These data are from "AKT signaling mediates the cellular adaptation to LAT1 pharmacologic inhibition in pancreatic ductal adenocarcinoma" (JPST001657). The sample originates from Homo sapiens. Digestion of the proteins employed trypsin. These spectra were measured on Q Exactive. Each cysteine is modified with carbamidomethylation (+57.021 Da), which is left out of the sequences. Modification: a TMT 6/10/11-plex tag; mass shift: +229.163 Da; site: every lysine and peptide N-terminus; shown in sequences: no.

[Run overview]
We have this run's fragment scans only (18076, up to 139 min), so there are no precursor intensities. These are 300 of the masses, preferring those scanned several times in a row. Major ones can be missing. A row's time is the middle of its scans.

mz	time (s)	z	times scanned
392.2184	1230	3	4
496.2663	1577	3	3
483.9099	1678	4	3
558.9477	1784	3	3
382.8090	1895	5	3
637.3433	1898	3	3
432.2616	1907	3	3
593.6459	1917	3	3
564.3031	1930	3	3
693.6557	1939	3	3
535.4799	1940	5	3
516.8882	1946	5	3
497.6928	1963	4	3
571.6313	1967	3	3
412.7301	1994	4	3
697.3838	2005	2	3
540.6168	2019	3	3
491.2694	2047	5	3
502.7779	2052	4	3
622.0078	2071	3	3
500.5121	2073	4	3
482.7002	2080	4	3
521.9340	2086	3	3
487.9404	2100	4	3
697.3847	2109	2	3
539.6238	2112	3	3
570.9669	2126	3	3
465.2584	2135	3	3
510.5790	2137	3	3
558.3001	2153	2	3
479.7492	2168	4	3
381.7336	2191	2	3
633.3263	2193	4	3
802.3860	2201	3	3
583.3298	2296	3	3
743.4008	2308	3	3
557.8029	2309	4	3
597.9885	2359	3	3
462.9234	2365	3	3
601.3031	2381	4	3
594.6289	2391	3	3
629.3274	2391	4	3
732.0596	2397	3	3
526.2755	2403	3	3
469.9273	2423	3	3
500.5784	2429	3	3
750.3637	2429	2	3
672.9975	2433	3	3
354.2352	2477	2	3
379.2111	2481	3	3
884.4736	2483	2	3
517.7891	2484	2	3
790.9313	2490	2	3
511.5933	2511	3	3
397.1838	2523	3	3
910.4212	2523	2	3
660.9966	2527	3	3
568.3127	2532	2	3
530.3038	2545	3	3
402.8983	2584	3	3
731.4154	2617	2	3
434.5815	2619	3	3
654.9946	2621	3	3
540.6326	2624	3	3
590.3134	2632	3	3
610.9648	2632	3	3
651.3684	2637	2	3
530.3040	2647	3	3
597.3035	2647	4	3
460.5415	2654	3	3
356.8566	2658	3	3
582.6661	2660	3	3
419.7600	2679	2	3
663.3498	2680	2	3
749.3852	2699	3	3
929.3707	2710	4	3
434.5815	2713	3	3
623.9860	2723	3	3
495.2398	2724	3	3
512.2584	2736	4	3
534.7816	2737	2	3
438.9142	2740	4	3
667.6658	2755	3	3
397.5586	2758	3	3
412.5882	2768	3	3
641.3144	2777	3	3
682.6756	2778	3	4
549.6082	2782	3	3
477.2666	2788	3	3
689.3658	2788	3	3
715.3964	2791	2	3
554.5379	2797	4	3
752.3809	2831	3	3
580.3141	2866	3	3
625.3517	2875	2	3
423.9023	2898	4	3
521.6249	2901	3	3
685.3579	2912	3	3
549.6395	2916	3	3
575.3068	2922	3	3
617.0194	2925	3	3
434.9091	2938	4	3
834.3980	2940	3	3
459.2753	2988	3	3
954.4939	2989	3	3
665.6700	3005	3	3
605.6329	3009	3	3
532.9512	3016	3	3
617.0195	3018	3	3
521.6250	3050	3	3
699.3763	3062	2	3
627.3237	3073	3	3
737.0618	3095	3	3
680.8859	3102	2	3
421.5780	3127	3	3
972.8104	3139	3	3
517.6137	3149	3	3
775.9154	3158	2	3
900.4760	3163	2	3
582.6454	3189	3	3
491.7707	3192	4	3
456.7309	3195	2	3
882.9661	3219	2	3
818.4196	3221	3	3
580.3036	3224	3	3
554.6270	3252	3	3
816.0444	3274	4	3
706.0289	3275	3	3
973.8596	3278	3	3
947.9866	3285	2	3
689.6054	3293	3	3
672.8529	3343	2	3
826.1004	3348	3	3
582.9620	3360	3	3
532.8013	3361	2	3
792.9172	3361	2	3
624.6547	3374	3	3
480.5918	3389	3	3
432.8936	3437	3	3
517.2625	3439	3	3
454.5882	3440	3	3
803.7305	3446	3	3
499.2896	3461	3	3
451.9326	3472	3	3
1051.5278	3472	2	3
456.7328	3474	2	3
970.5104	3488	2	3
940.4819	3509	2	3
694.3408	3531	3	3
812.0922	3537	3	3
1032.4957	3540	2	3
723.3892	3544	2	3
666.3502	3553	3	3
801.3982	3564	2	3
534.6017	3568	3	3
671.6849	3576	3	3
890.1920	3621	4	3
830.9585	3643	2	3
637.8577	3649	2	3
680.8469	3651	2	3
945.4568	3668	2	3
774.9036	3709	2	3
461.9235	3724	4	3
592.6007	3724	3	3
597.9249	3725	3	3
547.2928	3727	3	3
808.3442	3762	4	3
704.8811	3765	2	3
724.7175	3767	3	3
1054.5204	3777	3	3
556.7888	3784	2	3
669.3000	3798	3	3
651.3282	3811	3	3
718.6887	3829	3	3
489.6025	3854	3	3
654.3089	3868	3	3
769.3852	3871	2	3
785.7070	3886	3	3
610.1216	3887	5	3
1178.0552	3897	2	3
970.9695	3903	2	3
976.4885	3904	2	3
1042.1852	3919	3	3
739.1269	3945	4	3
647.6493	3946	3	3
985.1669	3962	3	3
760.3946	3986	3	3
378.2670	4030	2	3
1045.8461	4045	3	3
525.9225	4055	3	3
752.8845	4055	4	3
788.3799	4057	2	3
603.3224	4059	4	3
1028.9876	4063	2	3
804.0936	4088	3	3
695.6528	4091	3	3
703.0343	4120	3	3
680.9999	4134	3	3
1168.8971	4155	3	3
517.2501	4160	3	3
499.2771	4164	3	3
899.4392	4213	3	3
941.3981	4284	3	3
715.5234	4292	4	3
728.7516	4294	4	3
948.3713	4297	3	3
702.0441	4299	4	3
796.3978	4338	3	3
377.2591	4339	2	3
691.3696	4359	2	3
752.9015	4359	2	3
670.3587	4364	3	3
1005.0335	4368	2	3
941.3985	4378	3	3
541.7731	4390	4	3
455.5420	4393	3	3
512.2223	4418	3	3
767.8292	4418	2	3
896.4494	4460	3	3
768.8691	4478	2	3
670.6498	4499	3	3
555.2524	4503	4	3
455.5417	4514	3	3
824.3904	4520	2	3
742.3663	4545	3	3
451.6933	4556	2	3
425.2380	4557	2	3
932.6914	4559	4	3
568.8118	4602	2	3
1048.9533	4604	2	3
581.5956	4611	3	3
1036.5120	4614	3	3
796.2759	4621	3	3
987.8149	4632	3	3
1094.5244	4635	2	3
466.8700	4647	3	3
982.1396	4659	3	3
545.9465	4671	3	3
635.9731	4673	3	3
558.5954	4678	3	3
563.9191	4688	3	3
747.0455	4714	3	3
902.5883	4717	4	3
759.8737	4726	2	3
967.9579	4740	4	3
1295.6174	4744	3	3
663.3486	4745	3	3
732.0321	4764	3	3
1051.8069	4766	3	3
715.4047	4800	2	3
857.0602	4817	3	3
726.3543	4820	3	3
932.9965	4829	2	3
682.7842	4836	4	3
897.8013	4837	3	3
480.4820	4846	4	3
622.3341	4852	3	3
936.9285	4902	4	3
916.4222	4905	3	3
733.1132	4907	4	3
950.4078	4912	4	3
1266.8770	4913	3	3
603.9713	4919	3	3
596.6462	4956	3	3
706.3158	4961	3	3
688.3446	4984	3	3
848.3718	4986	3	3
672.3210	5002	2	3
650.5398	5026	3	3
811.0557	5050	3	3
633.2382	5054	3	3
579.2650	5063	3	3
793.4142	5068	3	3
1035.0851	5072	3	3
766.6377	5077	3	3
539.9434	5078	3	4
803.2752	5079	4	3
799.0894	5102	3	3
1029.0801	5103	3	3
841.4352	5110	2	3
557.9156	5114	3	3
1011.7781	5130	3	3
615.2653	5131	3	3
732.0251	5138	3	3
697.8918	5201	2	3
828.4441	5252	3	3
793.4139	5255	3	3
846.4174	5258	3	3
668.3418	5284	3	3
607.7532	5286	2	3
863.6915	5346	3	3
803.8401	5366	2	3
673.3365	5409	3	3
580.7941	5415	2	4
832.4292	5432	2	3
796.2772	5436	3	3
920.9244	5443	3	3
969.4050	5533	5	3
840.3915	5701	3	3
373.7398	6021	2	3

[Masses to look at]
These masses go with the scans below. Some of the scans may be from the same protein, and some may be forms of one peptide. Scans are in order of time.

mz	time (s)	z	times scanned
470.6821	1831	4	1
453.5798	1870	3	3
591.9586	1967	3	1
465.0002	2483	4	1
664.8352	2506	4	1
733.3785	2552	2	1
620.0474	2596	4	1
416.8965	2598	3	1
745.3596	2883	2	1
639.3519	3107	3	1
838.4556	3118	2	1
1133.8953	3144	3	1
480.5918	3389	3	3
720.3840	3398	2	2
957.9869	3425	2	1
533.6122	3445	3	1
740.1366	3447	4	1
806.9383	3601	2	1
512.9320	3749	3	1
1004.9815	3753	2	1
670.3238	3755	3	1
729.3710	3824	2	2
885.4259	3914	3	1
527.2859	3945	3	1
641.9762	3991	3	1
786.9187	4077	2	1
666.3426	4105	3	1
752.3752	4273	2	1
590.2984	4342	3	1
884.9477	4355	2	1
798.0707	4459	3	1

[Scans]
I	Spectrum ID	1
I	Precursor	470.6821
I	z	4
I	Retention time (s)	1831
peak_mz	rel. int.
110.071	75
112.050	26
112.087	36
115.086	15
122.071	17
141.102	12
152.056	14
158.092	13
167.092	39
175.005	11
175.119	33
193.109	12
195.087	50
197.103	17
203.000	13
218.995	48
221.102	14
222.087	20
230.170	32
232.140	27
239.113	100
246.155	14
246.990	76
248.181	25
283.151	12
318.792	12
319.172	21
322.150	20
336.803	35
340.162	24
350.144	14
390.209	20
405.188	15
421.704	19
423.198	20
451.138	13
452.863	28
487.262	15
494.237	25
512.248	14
What each peak is: no assignments
Putative peptide: unknown

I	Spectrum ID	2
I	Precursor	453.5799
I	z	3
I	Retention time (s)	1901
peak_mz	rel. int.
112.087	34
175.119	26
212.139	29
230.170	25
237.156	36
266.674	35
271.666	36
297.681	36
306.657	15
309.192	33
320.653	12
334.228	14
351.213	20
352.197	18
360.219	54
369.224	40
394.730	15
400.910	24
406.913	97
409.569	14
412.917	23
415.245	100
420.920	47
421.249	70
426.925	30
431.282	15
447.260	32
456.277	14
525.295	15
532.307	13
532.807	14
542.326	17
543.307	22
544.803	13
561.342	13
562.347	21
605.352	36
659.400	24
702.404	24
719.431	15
What each peak is: 175.119 [y1 +R], 369.224 [y3 +PP], 719.431 [y6 +PPR], 360.219 [y6²⁺], 320.653 [b3²⁺ +S(ph)SR], 351.213 [y3-H2O], 352.197 [y3-NH3], 605.352 [y5-NH3], 702.404 [y6-NH3], 542.326 [b3-H3PO4], 271.666 [b3-H3PO4²⁺], 420.920 [precursor-H3PO4³⁺], 112.087 [immonium R-NH3], 230.170 [cleaved tag]
Putative peptide: S(ph)SRPPRPPR
Reliability: 60%
Competing matches: SS(ph)RPPRPPR 25%
Localization is not certain.

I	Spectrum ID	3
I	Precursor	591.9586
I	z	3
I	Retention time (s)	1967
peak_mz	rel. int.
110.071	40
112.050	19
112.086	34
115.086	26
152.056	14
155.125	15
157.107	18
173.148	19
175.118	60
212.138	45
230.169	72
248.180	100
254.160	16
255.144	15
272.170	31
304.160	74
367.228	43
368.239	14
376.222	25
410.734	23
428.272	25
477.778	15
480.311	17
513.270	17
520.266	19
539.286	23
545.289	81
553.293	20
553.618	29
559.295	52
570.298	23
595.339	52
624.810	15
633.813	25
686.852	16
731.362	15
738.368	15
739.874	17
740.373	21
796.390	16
What each peak is: 175.118 [y1 +R], 272.170 [y2 +P], 428.272 [y3 +R], 367.228 [b1 +H], 480.311 [b2 +L], 595.339 [b3 +D], 376.222 [b4²⁺ +R], 157.107 [y1-H2O], 254.160 [y2-H2O], 255.144 [y2-NH3], 410.734 [b5-H3PO4²⁺], 624.810 [b9-H3PO4²⁺], 559.295 [precursor-H3PO4³⁺], 110.071 [immonium H], 112.086 [immonium R-NH3], 230.169 [cleaved tag]
Putative peptide: HLDRS(ph)PESDRPR
Reliability: 85%
Competing matches: HLDRSPES(ph)DRPR 15%
Localization is not certain.

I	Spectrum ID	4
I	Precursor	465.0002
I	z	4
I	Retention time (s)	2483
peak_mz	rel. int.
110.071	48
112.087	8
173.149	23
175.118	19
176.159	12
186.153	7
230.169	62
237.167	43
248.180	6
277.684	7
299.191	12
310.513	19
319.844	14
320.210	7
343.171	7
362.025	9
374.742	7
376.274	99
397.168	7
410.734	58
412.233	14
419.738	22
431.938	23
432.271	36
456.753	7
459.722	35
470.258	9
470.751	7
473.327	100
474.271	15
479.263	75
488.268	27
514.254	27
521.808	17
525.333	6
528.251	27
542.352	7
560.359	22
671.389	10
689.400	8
What each peak is: 376.274 [y1 +K], 473.327 [y2 +P], 237.167 [y2²⁺], 560.359 [y3 +S], 689.400 [y4 +E], 397.168 [b1 +S(ph)], 459.722 [b5²⁺], 528.251 [b6²⁺ +H], 542.352 [y3-H2O], 671.389 [y4-H2O], 410.734 [b5-H3PO4²⁺], 479.263 [b6-H3PO4²⁺], 110.071 [immonium H], 112.087 [immonium R-NH3], 230.169 [cleaved tag]
Putative peptide: S(ph)IHRDHIESPK
Reliability: 99%
Competing matches: none in contention

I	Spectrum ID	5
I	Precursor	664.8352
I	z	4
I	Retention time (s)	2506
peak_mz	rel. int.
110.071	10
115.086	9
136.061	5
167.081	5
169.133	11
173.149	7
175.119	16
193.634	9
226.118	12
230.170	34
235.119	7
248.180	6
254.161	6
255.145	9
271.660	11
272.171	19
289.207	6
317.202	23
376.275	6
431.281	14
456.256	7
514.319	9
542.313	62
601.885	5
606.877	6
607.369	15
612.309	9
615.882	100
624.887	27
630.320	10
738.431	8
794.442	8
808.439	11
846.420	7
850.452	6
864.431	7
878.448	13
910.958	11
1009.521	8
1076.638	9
What each peak is: 175.119 [y1 +R], 272.171 [y2 +P], 456.256 [y4 +PS], 317.202 [b1 +S], 542.313 [b3 +PQ], 738.431 [b5 +PV], 808.439 [b13²⁺], 254.161 [y2-H2O], 255.145 [y2-NH3], 612.309 [y6-H3PO4], 846.420 [y8-H3PO4], 910.958 [y17-H3PO4²⁺], 289.207 [a1], 514.319 [a3], 110.071 [immonium H], 230.170 [cleaved tag]
Putative peptide: SPQPVPSPRPQSQPPHSS(ph)PSPR
Reliability: 35%
Competing matches: SPQPVPS(ph)PRPQSQPPHSSPSPR 25%; SPQPVPSPRPQS(ph)QPPHSSPSPR 10%; SPQPVPSPRPQSQPPHS(ph)SPSPR 10%
Localization is not certain.

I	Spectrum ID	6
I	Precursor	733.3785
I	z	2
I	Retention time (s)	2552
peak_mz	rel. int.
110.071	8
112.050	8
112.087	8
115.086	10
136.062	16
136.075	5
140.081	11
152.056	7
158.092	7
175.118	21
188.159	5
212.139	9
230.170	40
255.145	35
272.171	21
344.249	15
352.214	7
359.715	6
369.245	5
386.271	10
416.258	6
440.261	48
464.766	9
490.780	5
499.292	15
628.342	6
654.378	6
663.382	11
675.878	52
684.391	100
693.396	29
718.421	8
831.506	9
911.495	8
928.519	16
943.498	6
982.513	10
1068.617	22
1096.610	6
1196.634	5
What each peak is: 175.118 [y1 +R], 272.171 [y2 +P], 440.261 [y4 +PA], 386.271 [b1 +R], 158.092 [y1-NH3], 255.145 [y2-NH3], 982.513 [y9-H3PO4], 628.342 [b3-NH3], 928.519 [b6-H3PO4], 464.766 [b6-H3PO4²⁺], 1096.610 [b8-H3PO4], 684.391 [precursor-H3PO4²⁺], 112.087 [immonium R-NH3], 230.170 [cleaved tag]
Putative peptide: RVCT(ph)ISPAPR
Reliability: 40%
Competing matches: RVCTIS(ph)PAPR 25%
Localization is not certain.

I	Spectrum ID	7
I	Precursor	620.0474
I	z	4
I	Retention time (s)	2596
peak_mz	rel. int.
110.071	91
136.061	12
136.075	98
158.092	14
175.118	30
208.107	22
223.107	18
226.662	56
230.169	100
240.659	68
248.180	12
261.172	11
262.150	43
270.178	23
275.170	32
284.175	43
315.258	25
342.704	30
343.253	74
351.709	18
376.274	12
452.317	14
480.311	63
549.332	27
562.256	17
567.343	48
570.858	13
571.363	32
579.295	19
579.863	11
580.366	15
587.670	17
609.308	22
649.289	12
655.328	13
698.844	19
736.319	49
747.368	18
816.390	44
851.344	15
What each peak is: 175.118 [y1 +R], 262.150 [y2 +S], 562.256 [y6], 649.289 [y7 +S], 736.319 [y8 +S], 851.344 [y9 +N(deam)], 655.328 [y11²⁺ +TK], 698.844 [y12²⁺ +S], 747.368 [y13²⁺ +P], 343.253 [b1 +L], 480.311 [b2 +H], 240.659 [b2²⁺], 567.343 [b3 +S], 284.175 [b3²⁺], 158.092 [y1-NH3], 549.332 [b3-H2O], 275.170 [b3-H2O²⁺], 315.258 [a1], 452.317 [a2], 110.071 [immonium H], 136.075 [immonium Y], 230.169 [cleaved tag]
Putative peptide: LHSYS(ph)SPSTKN(deam)SSGGGESR
Reliability: 90%
Competing matches: none in contention

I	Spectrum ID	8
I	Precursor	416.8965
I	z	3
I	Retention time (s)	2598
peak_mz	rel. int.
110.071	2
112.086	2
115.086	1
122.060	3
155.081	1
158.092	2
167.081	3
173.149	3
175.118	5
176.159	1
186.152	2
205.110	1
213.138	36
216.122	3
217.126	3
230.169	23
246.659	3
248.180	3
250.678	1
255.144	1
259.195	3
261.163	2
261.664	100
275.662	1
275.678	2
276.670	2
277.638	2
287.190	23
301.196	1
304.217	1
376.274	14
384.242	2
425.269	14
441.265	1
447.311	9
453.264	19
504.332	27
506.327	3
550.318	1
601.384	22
What each peak is: 376.274 [y1 +K], 447.311 [y2 +A], 504.332 [y3 +G], 601.384 [y4 +P], 301.196 [y4²⁺], 287.190 [b1 +G], 384.242 [b2 +P], 453.264 [b3-H3PO4], 550.318 [b4-H3PO4], 259.195 [a1], 230.169 [cleaved tag]
Putative peptide: GPS(ph)PPGAK
Reliability: 99%
Competing matches: none in contention

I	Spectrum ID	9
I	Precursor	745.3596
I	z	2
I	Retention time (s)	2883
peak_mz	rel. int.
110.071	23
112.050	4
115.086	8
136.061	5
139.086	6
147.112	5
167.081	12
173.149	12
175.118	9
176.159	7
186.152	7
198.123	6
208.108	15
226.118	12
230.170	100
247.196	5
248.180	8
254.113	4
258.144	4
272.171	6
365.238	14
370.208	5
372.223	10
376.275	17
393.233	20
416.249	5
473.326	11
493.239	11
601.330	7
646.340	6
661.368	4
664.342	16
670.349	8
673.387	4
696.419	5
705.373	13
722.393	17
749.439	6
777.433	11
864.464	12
What each peak is: 175.118 [y1 +R], 722.393 [y6], 416.249 [b1 +W], 601.330 [b3 +GQ], 705.373 [y6-NH3], 670.349 [b4-H3PO4], 864.464 [b6-H3PO4], 230.170 [cleaved tag]
Putative peptide: WGQS(ph)PPPQQR
Reliability: 99%
Competing matches: none in contention

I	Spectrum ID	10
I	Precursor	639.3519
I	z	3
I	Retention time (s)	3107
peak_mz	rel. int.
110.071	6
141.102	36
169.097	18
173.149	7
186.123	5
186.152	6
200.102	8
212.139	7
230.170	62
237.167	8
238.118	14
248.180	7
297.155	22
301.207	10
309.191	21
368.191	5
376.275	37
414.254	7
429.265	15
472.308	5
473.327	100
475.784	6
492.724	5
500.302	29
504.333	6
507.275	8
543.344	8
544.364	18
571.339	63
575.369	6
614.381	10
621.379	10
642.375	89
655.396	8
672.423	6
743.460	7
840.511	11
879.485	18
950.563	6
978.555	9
What each peak is: 376.275 [y1 +K], 473.327 [y2 +P], 237.167 [y2²⁺], 544.364 [y3 +A], 672.423 [y4 +Q], 743.460 [y5 +A], 840.511 [y6 +P], 301.207 [b1 +A], 429.265 [b2 +Q], 500.302 [b3 +A], 571.339 [b4 +A], 642.375 [b5 +A], 655.396 [y4-NH3], 879.485 [b8-H3PO4], 978.555 [b9-H3PO4], 472.308 [a3], 543.344 [a4], 614.381 [a5], 141.102 [internal AP-CO], 169.097 [internal AP], 200.102 [internal QA], 297.155 [internal PAQ], 368.191 [internal PAQA], 230.170 [cleaved tag]
Putative peptide: AQAAAPAS(ph)VPAQAPK
Reliability: 99%
Competing matches: none in contention

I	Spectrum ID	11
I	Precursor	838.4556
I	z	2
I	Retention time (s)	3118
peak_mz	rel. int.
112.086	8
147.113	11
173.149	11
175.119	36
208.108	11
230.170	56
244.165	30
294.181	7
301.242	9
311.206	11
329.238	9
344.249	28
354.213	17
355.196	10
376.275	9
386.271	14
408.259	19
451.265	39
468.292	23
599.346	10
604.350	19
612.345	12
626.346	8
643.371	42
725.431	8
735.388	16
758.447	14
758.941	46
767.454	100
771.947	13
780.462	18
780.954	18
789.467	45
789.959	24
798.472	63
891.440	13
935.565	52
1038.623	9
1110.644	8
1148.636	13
What each peak is: 175.119 [y1 +R], 468.292 [y4 +PPV], 612.345 [y6 +GS], 725.431 [y7 +I], 935.565 [y9 +PI], 386.271 [b1 +R], 354.213 [y3-NH3], 451.265 [y4-NH3], 643.371 [b4-H3PO4], 1110.644 [b9-H3PO4], 604.350 [b10-H3PO4²⁺], 789.467 [precursor-H3PO4²⁺], 294.181 [internal PPV], 355.196 [internal IGSP], 112.086 [immonium R-NH3], 230.170 [cleaved tag]
Putative peptide: RSTS(ph)PIIGSPPVR
Reliability: 90%
Competing matches: RS(ph)TSPIIGSPPVR 5%
Localization is not certain.

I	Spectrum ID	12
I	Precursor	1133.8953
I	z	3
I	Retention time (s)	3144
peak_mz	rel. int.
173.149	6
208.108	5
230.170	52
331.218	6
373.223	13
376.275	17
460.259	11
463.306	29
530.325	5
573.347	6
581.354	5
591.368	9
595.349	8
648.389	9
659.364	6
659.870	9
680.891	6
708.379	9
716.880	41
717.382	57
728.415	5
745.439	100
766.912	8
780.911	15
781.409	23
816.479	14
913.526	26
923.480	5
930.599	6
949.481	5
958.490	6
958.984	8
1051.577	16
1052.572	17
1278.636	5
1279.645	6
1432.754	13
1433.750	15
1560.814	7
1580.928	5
What each peak is: 376.275 [y1 +K], 463.306 [y2 +S], 591.368 [y3 +Q], 648.389 [y4 +G], 745.439 [y5 +P], 373.223 [y5²⁺], 816.479 [y6 +A], 913.526 [y7 +P], 331.218 [b1 +T], 460.259 [b2 +E], 573.347 [b3 +I], 930.599 [b4 +K], 530.325 [b5²⁺ +E], 659.364 [b7²⁺ +EE], 1432.754 [b8 +D], 716.880 [b8²⁺], 1560.814 [b9 +Q], 780.911 [b9²⁺], 923.480 [b12²⁺ +PST], 728.415 [y5-NH3], 230.170 [cleaved tag], 659.870 [b7²⁺ isotope], 717.382 [b8²⁺ isotope], 781.409 [b9²⁺ isotope], 1433.750 [b8 isotope]
Putative peptide: TEIKEEEDQPSTSATQSS(ph)PAPGQSK
Reliability: 60%
Competing matches: TEIKEEEDQPSTSATQS(ph)SPAPGQSK 15%; TEIKEEEDQPSTSAT(ph)QSSPAPGQSK 10%; TEIKEEEDQPSTS(ph)ATQSSPAPGQSK 5%
Localization is not certain.

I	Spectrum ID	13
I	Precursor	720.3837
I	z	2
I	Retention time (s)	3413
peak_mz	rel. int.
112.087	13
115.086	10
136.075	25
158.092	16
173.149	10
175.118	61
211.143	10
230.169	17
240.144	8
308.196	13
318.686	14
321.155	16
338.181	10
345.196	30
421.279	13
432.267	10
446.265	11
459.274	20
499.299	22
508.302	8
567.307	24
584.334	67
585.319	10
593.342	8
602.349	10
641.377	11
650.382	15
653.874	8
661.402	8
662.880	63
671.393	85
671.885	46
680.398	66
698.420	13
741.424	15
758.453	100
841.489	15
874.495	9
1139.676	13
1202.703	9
What each peak is: 175.118 [y1 +R], 338.181 [y2 +Y], 661.402 [y5 +PLL], 758.453 [y6 +P], 345.196 [b1 +D], 158.092 [y1-NH3], 321.155 [y2-NH3], 741.424 [y6-NH3], 841.489 [y7-H3PO4], 499.299 [y8-H3PO4²⁺], 584.334 [b3-H3PO4], 446.265 [b6-H3PO4²⁺], 671.393 [precursor-H3PO4²⁺], 211.143 [internal PL], 308.196 [internal PPL], 421.279 [internal PPLL], 112.087 [immonium R-NH3], 136.075 [immonium Y], 230.169 [cleaved tag]
Putative peptide: DRT(ph)PPLLYR
Reliability: 99%
Competing matches: none in contention

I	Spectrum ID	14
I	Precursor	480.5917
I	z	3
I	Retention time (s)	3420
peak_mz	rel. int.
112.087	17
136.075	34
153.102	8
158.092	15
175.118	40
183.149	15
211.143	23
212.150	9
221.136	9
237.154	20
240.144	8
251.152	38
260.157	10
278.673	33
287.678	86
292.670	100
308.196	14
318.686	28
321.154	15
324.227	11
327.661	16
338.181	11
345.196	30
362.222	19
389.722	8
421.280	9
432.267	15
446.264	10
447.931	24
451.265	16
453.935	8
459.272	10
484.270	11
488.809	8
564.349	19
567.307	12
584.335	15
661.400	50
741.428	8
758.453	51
The same neutral mass as scan 13, at another charge and at about the same time. Shared peaks include scan 13's b1, y1, y2, y5 and y6.
What each peak is: 175.118 [y1 +R], 338.181 [y2 +Y], 451.265 [y3 +L], 564.349 [y4 +L], 661.400 [y5 +P], 758.453 [y6 +P], 345.196 [b1 +D], 251.152 [b2²⁺ +R], 158.092 [y1-NH3], 321.154 [y2-NH3], 741.428 [y6-NH3], 484.270 [b2-NH3], 584.335 [b3-H3PO4], 292.670 [b3-H3PO4²⁺], 389.722 [b5-H3PO4²⁺], 446.264 [b6-H3PO4²⁺], 447.931 [precursor-H3PO4³⁺], 183.149 [internal PL-CO], 211.143 [internal PL], 308.196 [internal PPL], 324.227 [internal PLL], 421.280 [internal PPLL], 112.087 [immonium R-NH3], 136.075 [immonium Y]
Putative peptide: DRT(ph)PPLLYR
Reliability: 99%
Competing matches: none in contention

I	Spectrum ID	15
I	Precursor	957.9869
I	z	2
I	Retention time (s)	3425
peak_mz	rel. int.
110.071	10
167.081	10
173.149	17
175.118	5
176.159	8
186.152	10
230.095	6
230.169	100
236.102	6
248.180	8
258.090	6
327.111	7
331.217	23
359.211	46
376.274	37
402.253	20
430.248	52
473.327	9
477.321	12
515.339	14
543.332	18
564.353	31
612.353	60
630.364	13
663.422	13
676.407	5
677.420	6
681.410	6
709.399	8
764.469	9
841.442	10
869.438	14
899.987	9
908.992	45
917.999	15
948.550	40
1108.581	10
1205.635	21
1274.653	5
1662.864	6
What each peak is: 376.274 [y1 +K], 477.321 [y2 +T], 564.353 [y3 +S], 663.422 [y4 +V], 764.469 [y5 +T], 948.550 [y7 +PS], 1108.581 [y8 +C], 1205.635 [y9 +P], 359.211 [b1 +E], 430.248 [b2 +A], 543.332 [b3 +L], 1274.653 [y10-H3PO4], 612.353 [b4-H3PO4], 709.399 [b5-H3PO4], 869.438 [b6-H3PO4], 331.217 [a1], 402.253 [a2], 515.339 [a3], 908.992 [precursor-H3PO4²⁺], 230.095 [internal PC-CO], 258.090 [internal PC], 230.169 [cleaved tag]
Putative peptide: EALS(ph)PCPSTVSTK
Reliability: 99%
Competing matches: none in contention

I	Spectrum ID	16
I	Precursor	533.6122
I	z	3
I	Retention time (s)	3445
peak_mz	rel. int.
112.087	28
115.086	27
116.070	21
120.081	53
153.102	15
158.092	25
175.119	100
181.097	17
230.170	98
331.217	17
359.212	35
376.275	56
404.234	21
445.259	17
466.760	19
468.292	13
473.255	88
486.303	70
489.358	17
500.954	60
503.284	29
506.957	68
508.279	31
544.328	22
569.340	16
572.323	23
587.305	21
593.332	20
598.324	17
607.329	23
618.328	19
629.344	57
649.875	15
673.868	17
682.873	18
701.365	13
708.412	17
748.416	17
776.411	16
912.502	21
What each peak is: 175.119 [y1 +R], 486.303 [y4 +PTI], 359.212 [b1 +E], 473.255 [b2 +N], 572.323 [b3 +V], 629.344 [b4 +G], 776.411 [b5 +F], 466.760 [b6²⁺ +R], 158.092 [y1-NH3], 468.292 [y4-H2O], 569.340 [y5-H3PO4], 508.279 [b7-H3PO4²⁺], 607.329 [b9-H3PO4²⁺], 331.217 [a1], 445.259 [a2], 544.328 [a3], 748.416 [a5], 500.954 [precursor-H3PO4³⁺], 112.087 [immonium R-NH3], 120.081 [immonium F], 230.170 [cleaved tag]
Putative peptide: ENVGFRT(ph)PTIR
Reliability: 98%
Competing matches: none in contention

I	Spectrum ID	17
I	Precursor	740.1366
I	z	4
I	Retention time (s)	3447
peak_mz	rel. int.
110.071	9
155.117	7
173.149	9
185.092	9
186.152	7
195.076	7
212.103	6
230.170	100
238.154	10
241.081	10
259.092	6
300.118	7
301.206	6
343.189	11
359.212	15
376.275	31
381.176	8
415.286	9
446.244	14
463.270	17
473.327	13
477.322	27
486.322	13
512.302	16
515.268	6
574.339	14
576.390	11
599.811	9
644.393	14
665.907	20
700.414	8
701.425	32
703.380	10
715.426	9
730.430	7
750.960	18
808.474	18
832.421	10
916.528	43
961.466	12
What each peak is: no assignments
Putative peptide: none found

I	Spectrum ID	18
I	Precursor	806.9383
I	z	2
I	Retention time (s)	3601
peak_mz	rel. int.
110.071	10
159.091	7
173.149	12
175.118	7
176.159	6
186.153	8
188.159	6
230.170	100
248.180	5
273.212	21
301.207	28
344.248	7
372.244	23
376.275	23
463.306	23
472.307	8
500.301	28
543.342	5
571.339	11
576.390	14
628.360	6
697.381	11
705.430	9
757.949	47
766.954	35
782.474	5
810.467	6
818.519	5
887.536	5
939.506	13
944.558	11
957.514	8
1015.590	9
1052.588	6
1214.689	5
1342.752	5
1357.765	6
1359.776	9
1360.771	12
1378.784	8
What each peak is: 376.275 [y1 +K], 463.306 [y2 +S], 576.390 [y3 +I], 705.430 [y4 +E], 818.519 [y5 +L], 301.207 [b1 +A], 372.244 [b2 +A], 500.301 [b3 +Q], 571.339 [b4 +A], 628.360 [b5 +G], 887.536 [y6-H3PO4], 944.558 [y7-H3PO4], 1015.590 [y8-H3PO4], 1214.689 [y10-H3PO4], 697.381 [b6-H3PO4], 810.467 [b7-H3PO4], 939.506 [b8-H3PO4], 1052.588 [b9-H3PO4], 273.212 [a1], 344.248 [a2], 472.307 [a3], 543.342 [a4], 757.949 [precursor-H3PO4²⁺], 230.170 [cleaved tag]
Putative peptide: AAQAGS(ph)LEISK
Reliability: 99%
Competing matches: none in contention

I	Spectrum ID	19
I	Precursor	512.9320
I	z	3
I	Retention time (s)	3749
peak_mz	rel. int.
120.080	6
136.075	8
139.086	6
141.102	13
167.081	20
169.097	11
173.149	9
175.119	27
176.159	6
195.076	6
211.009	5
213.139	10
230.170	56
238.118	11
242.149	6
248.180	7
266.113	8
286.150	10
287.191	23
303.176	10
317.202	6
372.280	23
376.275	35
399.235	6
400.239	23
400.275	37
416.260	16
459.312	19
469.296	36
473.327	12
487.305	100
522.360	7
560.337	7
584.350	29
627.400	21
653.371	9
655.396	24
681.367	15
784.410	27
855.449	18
What each peak is: 175.119 [y1 +R], 303.176 [y2 +Q], 416.260 [y3 +L], 287.191 [b1 +G], 400.275 [b2 +L], 487.305 [b3 +S], 655.396 [b5 +PA], 286.150 [y2-NH3], 399.235 [y3-NH3], 653.371 [y6-H3PO4], 784.410 [y7-H3PO4], 469.296 [b3-H2O], 855.449 [b7-H3PO4], 372.280 [a2], 459.312 [a3], 627.400 [a5], 141.102 [internal PA-CO], 169.097 [internal PA], 242.149 [internal LQ], 230.170 [cleaved tag]
Putative peptide: GLSPAMS(ph)PALQR
Reliability: 90%
Competing matches: none in contention

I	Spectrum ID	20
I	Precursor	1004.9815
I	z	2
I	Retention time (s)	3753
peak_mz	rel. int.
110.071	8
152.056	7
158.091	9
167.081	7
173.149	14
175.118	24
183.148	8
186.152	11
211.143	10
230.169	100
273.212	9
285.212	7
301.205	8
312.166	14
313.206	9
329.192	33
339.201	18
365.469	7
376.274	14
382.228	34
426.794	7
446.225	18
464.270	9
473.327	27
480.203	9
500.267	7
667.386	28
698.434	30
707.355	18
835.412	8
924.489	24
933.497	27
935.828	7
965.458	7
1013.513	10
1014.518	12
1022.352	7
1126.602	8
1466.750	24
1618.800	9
What each peak is: 175.118 [y1 +R], 329.192 [y3 +PG], 667.386 [y6 +PLQ], 1013.513 [y9 +CSV], 1126.602 [y10 +L], 158.091 [y1-NH3], 312.166 [y3-NH3], 446.225 [b2-H3PO4], 480.203 [b2-CH4SO], 339.201 [internal PLQ], 230.169 [cleaved tag], 1014.518 [y9 isotope]
Putative peptide: M(ox)S(ph)PNQLCSVPLQPGR
Reliability: 90%
Competing matches: none in contention

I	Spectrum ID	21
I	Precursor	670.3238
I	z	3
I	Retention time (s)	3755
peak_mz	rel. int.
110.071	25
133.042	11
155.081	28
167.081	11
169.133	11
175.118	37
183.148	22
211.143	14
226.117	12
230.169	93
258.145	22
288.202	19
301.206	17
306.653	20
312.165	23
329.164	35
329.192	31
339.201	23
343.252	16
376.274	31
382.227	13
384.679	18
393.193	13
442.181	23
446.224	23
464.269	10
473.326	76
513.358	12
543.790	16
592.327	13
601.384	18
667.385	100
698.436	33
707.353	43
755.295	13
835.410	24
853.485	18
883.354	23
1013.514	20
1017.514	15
The same neutral mass as scan 20, in a different charge state and at about the same time. Recurring here: that scan's y1, y3, y6 and y9.
What each peak is: 175.118 [y1 +R], 329.192 [y3 +PG], 667.385 [y6 +PLQ], 853.485 [y8 +SV], 1013.514 [y9 +C], 755.295 [b4], 883.354 [b5 +Q], 312.165 [y3-NH3], 446.224 [b2-H3PO4], 339.201 [internal PLQ], 133.042 [immonium C(cam)], 230.169 [cleaved tag]
Putative peptide: M(ox)S(ph)PNQLCSVPLQPGR
Reliability: 99%
Competing matches: none in contention

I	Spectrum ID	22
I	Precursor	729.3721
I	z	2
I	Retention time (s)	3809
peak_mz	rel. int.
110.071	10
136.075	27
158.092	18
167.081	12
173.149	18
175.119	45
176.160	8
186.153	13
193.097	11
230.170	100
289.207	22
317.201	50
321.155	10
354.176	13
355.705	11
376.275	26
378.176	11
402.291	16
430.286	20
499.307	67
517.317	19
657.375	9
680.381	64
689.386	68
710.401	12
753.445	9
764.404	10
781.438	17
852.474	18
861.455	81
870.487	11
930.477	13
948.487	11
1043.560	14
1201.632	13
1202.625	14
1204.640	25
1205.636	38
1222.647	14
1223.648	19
What each peak is: 175.119 [y1 +R], 764.404 [y8], 861.455 [y9 +P], 317.201 [b1 +S], 430.286 [b2 +L], 158.092 [y1-NH3], 321.155 [y2-NH3], 378.176 [y3-NH3], 930.477 [y10-H3PO4], 1043.560 [y11-H3PO4], 499.307 [b3-H3PO4], 710.401 [b6-H3PO4], 781.438 [b7-H3PO4], 852.474 [b8-H3PO4], 289.207 [a1], 402.291 [a2], 680.381 [precursor-H3PO4²⁺], 354.176 [internal PGGAA], 136.075 [immonium Y], 230.170 [cleaved tag]
Putative peptide: SLS(ph)PGGAALGYR
Reliability: 99%
Competing matches: none in contention

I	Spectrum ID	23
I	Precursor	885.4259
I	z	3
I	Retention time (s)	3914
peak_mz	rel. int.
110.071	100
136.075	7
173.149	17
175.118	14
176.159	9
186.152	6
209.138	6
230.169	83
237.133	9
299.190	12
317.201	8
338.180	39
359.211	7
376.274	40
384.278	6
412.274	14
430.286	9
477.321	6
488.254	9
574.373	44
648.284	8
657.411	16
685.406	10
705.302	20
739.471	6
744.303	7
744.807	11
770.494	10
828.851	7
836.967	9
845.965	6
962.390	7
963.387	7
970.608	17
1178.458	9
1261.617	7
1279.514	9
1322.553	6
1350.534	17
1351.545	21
What each peak is: 376.274 [y1 +K], 477.321 [y2 +T], 574.373 [y3 +P], 359.211 [b1 +E], 488.254 [b2 +E], 648.284 [b3 +C], 705.302 [b4 +G], 962.390 [b6 +PC], 1178.458 [b8 +TD], 1279.514 [b9 +T], 1350.534 [b10 +A], 744.303 [b11²⁺ +H], 657.411 [y4-H3PO4], 770.494 [y5-H3PO4], 970.608 [y7-H3PO4], 1322.553 [a10], 209.138 [internal HV-CO], 237.133 [internal HV], 110.071 [immonium H], 230.169 [cleaved tag], 744.807 [b11²⁺ isotope], 963.387 [b6 isotope], 1351.545 [b10 isotope]
Putative peptide: EECGPCTDTAHVSLIT(ph)PTK
Reliability: 98%
Competing matches: none in contention

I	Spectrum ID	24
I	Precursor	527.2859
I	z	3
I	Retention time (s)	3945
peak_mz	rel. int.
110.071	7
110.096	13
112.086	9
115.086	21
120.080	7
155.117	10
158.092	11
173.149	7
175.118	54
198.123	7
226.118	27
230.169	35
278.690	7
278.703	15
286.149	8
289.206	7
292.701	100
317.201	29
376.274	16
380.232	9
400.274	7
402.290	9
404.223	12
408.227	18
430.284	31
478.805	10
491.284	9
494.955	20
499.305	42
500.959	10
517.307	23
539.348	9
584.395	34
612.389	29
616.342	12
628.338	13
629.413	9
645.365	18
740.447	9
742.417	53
What each peak is: 175.118 [y1 +R], 404.223 [y3 +TQ], 517.307 [y4 +L], 645.365 [y5 +Q], 742.417 [y6 +P], 317.201 [b1 +S], 430.284 [b2 +L], 158.092 [y1-NH3], 286.149 [y2-NH3], 628.338 [y5-NH3], 499.305 [b3-H3PO4], 612.389 [b4-H3PO4], 740.447 [b5-H3PO4], 289.206 [a1], 402.290 [a2], 198.123 [internal QP-CO], 226.118 [internal QP], 112.086 [immonium R-NH3], 230.169 [cleaved tag]
Putative peptide: SLS(ph)LQPQLTQR
Reliability: 99%
Competing matches: none in contention

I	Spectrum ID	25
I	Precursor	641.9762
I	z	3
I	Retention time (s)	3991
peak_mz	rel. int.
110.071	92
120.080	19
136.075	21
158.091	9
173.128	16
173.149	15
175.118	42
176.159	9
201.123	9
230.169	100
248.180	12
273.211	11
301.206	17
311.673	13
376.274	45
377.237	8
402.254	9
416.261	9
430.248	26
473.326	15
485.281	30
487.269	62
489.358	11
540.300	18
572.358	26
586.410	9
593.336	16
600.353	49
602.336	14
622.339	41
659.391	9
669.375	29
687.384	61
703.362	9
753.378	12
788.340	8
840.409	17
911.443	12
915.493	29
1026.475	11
What each peak is: 175.118 [y1 +R], 416.261 [y3 +QL], 301.206 [b1 +A], 430.248 [b2 +E], 487.269 [b3 +G], 600.353 [b4 +L], 687.384 [b5 +S], 915.493 [b7 +LD], 158.091 [y1-NH3], 485.281 [y4-H3PO4], 622.339 [y5-H3PO4], 311.673 [y5-H3PO4²⁺], 753.378 [y6-H3PO4], 840.409 [y7-H3PO4], 911.443 [y8-H3PO4], 1026.475 [y9-H3PO4], 669.375 [b5-H2O], 273.211 [a1], 402.254 [a2], 572.358 [a4], 659.391 [a5], 173.128 [internal LS-CO], 201.123 [internal LS], 110.071 [immonium H], 230.169 [cleaved tag]
Putative peptide: AEGLSLDASMHS(ph)QLR
Reliability: 99%
Competing matches: none in contention

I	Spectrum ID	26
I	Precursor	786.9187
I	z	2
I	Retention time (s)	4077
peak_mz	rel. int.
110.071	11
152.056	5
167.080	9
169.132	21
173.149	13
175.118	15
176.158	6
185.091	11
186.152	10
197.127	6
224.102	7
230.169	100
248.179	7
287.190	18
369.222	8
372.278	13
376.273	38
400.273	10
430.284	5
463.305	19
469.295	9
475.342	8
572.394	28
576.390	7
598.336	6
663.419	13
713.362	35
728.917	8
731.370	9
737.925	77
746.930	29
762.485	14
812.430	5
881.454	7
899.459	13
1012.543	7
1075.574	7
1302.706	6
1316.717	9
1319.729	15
What each peak is: 376.273 [y1 +K], 463.305 [y2 +S], 576.390 [y3 +I], 663.419 [y4 +S], 762.485 [y5 +V], 287.190 [b1 +G], 400.273 [b2 +L], 1075.574 [y8-H3PO4], 469.295 [b3-H3PO4], 598.336 [b4-H3PO4], 713.362 [b5-H3PO4], 812.430 [b6-H3PO4], 899.459 [b7-H3PO4], 1012.543 [b8-H3PO4], 372.278 [a2], 737.925 [precursor-H3PO4²⁺], 230.169 [cleaved tag]
Putative peptide: GLS(ph)EDVSISK
Reliability: 99%
Competing matches: none in contention

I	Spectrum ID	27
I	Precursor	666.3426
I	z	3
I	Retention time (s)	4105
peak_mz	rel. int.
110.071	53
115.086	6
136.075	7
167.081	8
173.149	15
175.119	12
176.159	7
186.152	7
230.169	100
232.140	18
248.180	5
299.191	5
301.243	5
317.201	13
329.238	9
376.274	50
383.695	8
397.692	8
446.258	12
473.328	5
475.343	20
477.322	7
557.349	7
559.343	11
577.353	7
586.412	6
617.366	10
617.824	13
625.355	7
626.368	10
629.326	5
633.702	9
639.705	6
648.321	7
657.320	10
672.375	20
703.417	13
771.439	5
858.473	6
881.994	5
What each peak is: 376.274 [y1 +K], 475.343 [y2 +V], 657.320 [b3 +S(ph)FL], 397.692 [b4²⁺ +H], 446.258 [b2-H3PO4], 559.343 [b3-H3PO4], 629.326 [a3], 110.071 [immonium H], 230.169 [cleaved tag]
Putative peptide: S(ph)FLHEQEENVVK
Reliability: 90%
Competing matches: none in contention

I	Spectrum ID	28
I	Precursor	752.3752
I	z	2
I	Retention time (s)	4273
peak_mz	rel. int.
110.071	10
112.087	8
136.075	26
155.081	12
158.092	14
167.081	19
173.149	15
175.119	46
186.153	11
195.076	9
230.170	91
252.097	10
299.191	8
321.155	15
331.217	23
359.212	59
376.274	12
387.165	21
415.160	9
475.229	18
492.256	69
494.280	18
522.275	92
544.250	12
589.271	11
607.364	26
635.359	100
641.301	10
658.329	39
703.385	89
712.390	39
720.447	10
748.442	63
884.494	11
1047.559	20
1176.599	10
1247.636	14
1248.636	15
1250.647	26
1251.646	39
What each peak is: 175.119 [y1 +R], 492.256 [y4 +PGY], 359.212 [b1 +E], 522.275 [b2 +Y], 635.359 [b3 +I], 748.442 [b4 +I], 158.092 [y1-NH3], 321.155 [y2-NH3], 475.229 [y4-NH3], 658.329 [y6-H3PO4], 884.494 [y8-H3PO4], 1047.559 [y9-H3PO4], 331.217 [a1], 494.280 [a2], 607.364 [a3], 720.447 [a4], 703.385 [precursor-H3PO4²⁺], 155.081 [internal PG], 112.087 [immonium R-NH3], 136.075 [immonium Y], 230.170 [cleaved tag]
Putative peptide: EYIIPS(ph)PGYR
Reliability: 99%
Competing matches: none in contention

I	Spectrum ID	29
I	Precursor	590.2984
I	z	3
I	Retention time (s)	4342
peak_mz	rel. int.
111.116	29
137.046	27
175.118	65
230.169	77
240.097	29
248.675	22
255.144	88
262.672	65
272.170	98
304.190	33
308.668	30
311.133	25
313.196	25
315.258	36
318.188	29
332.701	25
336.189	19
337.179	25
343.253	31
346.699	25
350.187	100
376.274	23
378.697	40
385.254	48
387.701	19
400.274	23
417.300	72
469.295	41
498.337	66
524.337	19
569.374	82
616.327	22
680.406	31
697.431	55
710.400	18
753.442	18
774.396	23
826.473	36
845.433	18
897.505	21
What each peak is: 175.118 [y1 +R], 272.170 [y2 +P], 385.254 [y3 +L], 498.337 [y4 +L], 569.374 [y5 +A], 697.431 [y6 +Q], 826.473 [y7 +E], 897.505 [y8 +A], 343.253 [b1 +I], 400.274 [b2 +G], 255.144 [y2-NH3], 680.406 [y6-NH3], 469.295 [b3-H3PO4], 616.327 [b4-H3PO4], 774.396 [b6-H3PO4], 845.433 [b7-H3PO4], 315.258 [a1], 230.169 [cleaved tag]
Putative peptide: IGS(ph)M(ox)TGAEQALLPR
Reliability: 95%
Competing matches: IGSM(ox)T(ph)GAEQALLPR 5%
Localization is not certain.

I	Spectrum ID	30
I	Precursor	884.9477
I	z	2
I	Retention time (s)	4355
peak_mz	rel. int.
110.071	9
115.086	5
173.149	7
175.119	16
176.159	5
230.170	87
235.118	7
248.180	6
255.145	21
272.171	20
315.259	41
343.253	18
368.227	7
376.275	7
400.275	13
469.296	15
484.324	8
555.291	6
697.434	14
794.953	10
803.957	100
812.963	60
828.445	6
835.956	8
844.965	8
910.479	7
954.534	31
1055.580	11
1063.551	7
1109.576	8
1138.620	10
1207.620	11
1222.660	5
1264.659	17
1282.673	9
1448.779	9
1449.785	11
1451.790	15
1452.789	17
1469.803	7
The same neutral mass as scan 29, in a different charge state and at about the same time. The peaks in common include scan 29's b1, b2, y1, y2 and y6.
What each peak is: 175.119 [y1 +R], 272.171 [y2 +P], 697.434 [y6], 954.534 [y9 +GAE], 1055.580 [y10 +T], 343.253 [b1 +I], 400.275 [b2 +G], 255.145 [y2-NH3], 368.227 [y3-NH3], 1138.620 [y11-CH4SO], 469.296 [b3-H3PO4], 315.259 [a1], 835.956 [precursor-H3PO4²⁺], 230.170 [cleaved tag]
Putative peptide: IGS(ph)M(ox)TGAEQALLPR
Reliability: 99%
Competing matches: none in contention

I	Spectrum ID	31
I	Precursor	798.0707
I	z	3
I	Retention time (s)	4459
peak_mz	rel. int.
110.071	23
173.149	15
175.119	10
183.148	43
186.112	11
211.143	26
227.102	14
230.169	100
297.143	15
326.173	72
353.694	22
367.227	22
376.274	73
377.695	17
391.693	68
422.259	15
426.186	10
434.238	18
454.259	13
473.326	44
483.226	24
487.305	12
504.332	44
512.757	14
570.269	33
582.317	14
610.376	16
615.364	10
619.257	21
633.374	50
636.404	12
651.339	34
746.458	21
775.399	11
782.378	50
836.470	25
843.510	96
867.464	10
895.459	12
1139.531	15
What each peak is: 376.274 [y1 +K], 504.332 [y2 +Q], 633.374 [y3 +E], 746.458 [y4 +L], 843.510 [y5 +P], 422.259 [y5²⁺], 367.227 [b1 +H], 454.259 [b2 +S], 582.317 [b3 +Q], 619.257 [b8²⁺], 487.305 [y2-NH3], 615.364 [y3-H2O], 651.339 [b4-H3PO4], 326.173 [b4-H3PO4²⁺], 782.378 [b5-H3PO4], 391.693 [b5-H3PO4²⁺], 895.459 [b6-H3PO4], 512.757 [b7-H3PO4²⁺], 1139.531 [b8-H3PO4], 570.269 [b8-H3PO4²⁺], 183.148 [internal LP-CO], 211.143 [internal LP], 110.071 [immonium H], 230.169 [cleaved tag]
Putative peptide: HSQS(ph)MIEDAQLPLEQK
Reliability: 99%
Competing matches: none in contention

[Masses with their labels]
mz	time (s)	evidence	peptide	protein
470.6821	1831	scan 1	unknown	-
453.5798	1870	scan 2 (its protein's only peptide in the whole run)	S(ph)SRPPRPPR (site uncertain)	SAXO3 (rests on one peptide)
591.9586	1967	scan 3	HLDRS(ph)PESDRPR (site uncertain)	RBM15
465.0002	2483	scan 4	S(ph)IHRDHIESPK	CAMSAP2
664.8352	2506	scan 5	SPQPVPSPRPQSQPPHSS(ph)PSPR (site uncertain)	EP300
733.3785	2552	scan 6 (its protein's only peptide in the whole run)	RVCT(ph)ISPAPR (only a guess)	CBFA2T2, if the peptide is right (rests on one peptide)
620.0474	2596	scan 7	LHSYS(ph)SPSTKN(deam)SSGGGESR	RBM15
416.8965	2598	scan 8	GPS(ph)PPGAK	WRNIP1
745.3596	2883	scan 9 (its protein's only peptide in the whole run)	WGQS(ph)PPPQQR	PPRC1 (rests on one peptide)
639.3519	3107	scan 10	AQAAAPAS(ph)VPAQAPK	RPL29
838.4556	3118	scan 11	RSTS(ph)PIIGSPPVR (site uncertain)	PATL1 (or a close relative)
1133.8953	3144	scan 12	TEIKEEEDQPSTSATQSS(ph)PAPGQSK (site uncertain)	EP300
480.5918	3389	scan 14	DRT(ph)PPLLYR	RBM15
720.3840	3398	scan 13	DRT(ph)PPLLYR	RBM15
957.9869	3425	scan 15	EALS(ph)PCPSTVSTK	CAMSAP2
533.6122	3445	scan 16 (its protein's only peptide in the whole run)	ENVGFRT(ph)PTIR	MYBL1 (rests on one peptide)
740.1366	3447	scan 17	unknown	-
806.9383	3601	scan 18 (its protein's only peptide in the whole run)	AAQAGS(ph)LEISK	CEP250 (rests on one peptide)
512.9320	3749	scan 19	GLSPAMS(ph)PALQR	ESS2
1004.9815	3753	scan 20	M(ox)S(ph)PNQLCSVPLQPGR	PATL1
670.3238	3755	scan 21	M(ox)S(ph)PNQLCSVPLQPGR	PATL1
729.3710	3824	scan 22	SLS(ph)PGGAALGYR	RBM15
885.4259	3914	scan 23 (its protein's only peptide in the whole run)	EECGPCTDTAHVSLIT(ph)PTK	ZFAND3 (rests on one peptide)
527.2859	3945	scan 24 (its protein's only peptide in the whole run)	SLS(ph)LQPQLTQR	TBXA2R (rests on one peptide)
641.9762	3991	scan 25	AEGLSLDASMHS(ph)QLR	ABCC5
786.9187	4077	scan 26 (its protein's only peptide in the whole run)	GLS(ph)EDVSISK	EFTUD2 (rests on one peptide)
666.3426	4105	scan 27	S(ph)FLHEQEENVVK	IQGAP2
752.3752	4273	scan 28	EYIIPS(ph)PGYR	ABCC5
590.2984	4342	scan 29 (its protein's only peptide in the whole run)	IGS(ph)M(ox)TGAEQALLPR (site uncertain)	SLC4A2 (rests on one peptide)
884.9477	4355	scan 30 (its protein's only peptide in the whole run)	IGS(ph)M(ox)TGAEQALLPR	SLC4A2 (rests on one peptide)
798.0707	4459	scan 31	HSQS(ph)MIEDAQLPLEQK	IQGAP2

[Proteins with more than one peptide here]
- Scans 3, 7, 13, 14 and 22: 4 peptides of RNA-binding protein 15 (RBM15, Q96T37). These scans cover residues 123-141, 292-303, 566-574 and 652-663 of its 977 residues.
- Scans 4 and 15: 2 peptides of Calmodulin-regulated spectrin-associated protein 2 (CAMSAP2, Q08AD1). These scans cover residues 670-682 and 1268-1278 of its 1489 residues.
- Scans 5 and 12: 2 peptides of Histone acetyltransferase p300 (EP300, Q09472). These scans cover residues 1021-1045 and 2309-2330 of its 2414 residues.
- Scans 11, 20 and 21: 2 peptides of Isoform 4 of Protein PAT1 homolog 1 (PATL1, Q86TB9-4). These scans cover residues 176-188 and 232-246 of its 703 residues. 1 of the peptides could also come from a close relative.
- Scans 25 and 28: 2 peptides of ATP-binding cassette sub-family C member 5 (ABCC5, O15440). These scans cover residues 9-18 and 56-70 of its 1437 residues.
- Scans 27 and 31: 2 peptides of Ras GTPase-activating-like protein IQGAP2 (IQGAP2, Q13576). These scans cover residues 685-696 and 1355-1370 of its 1575 residues.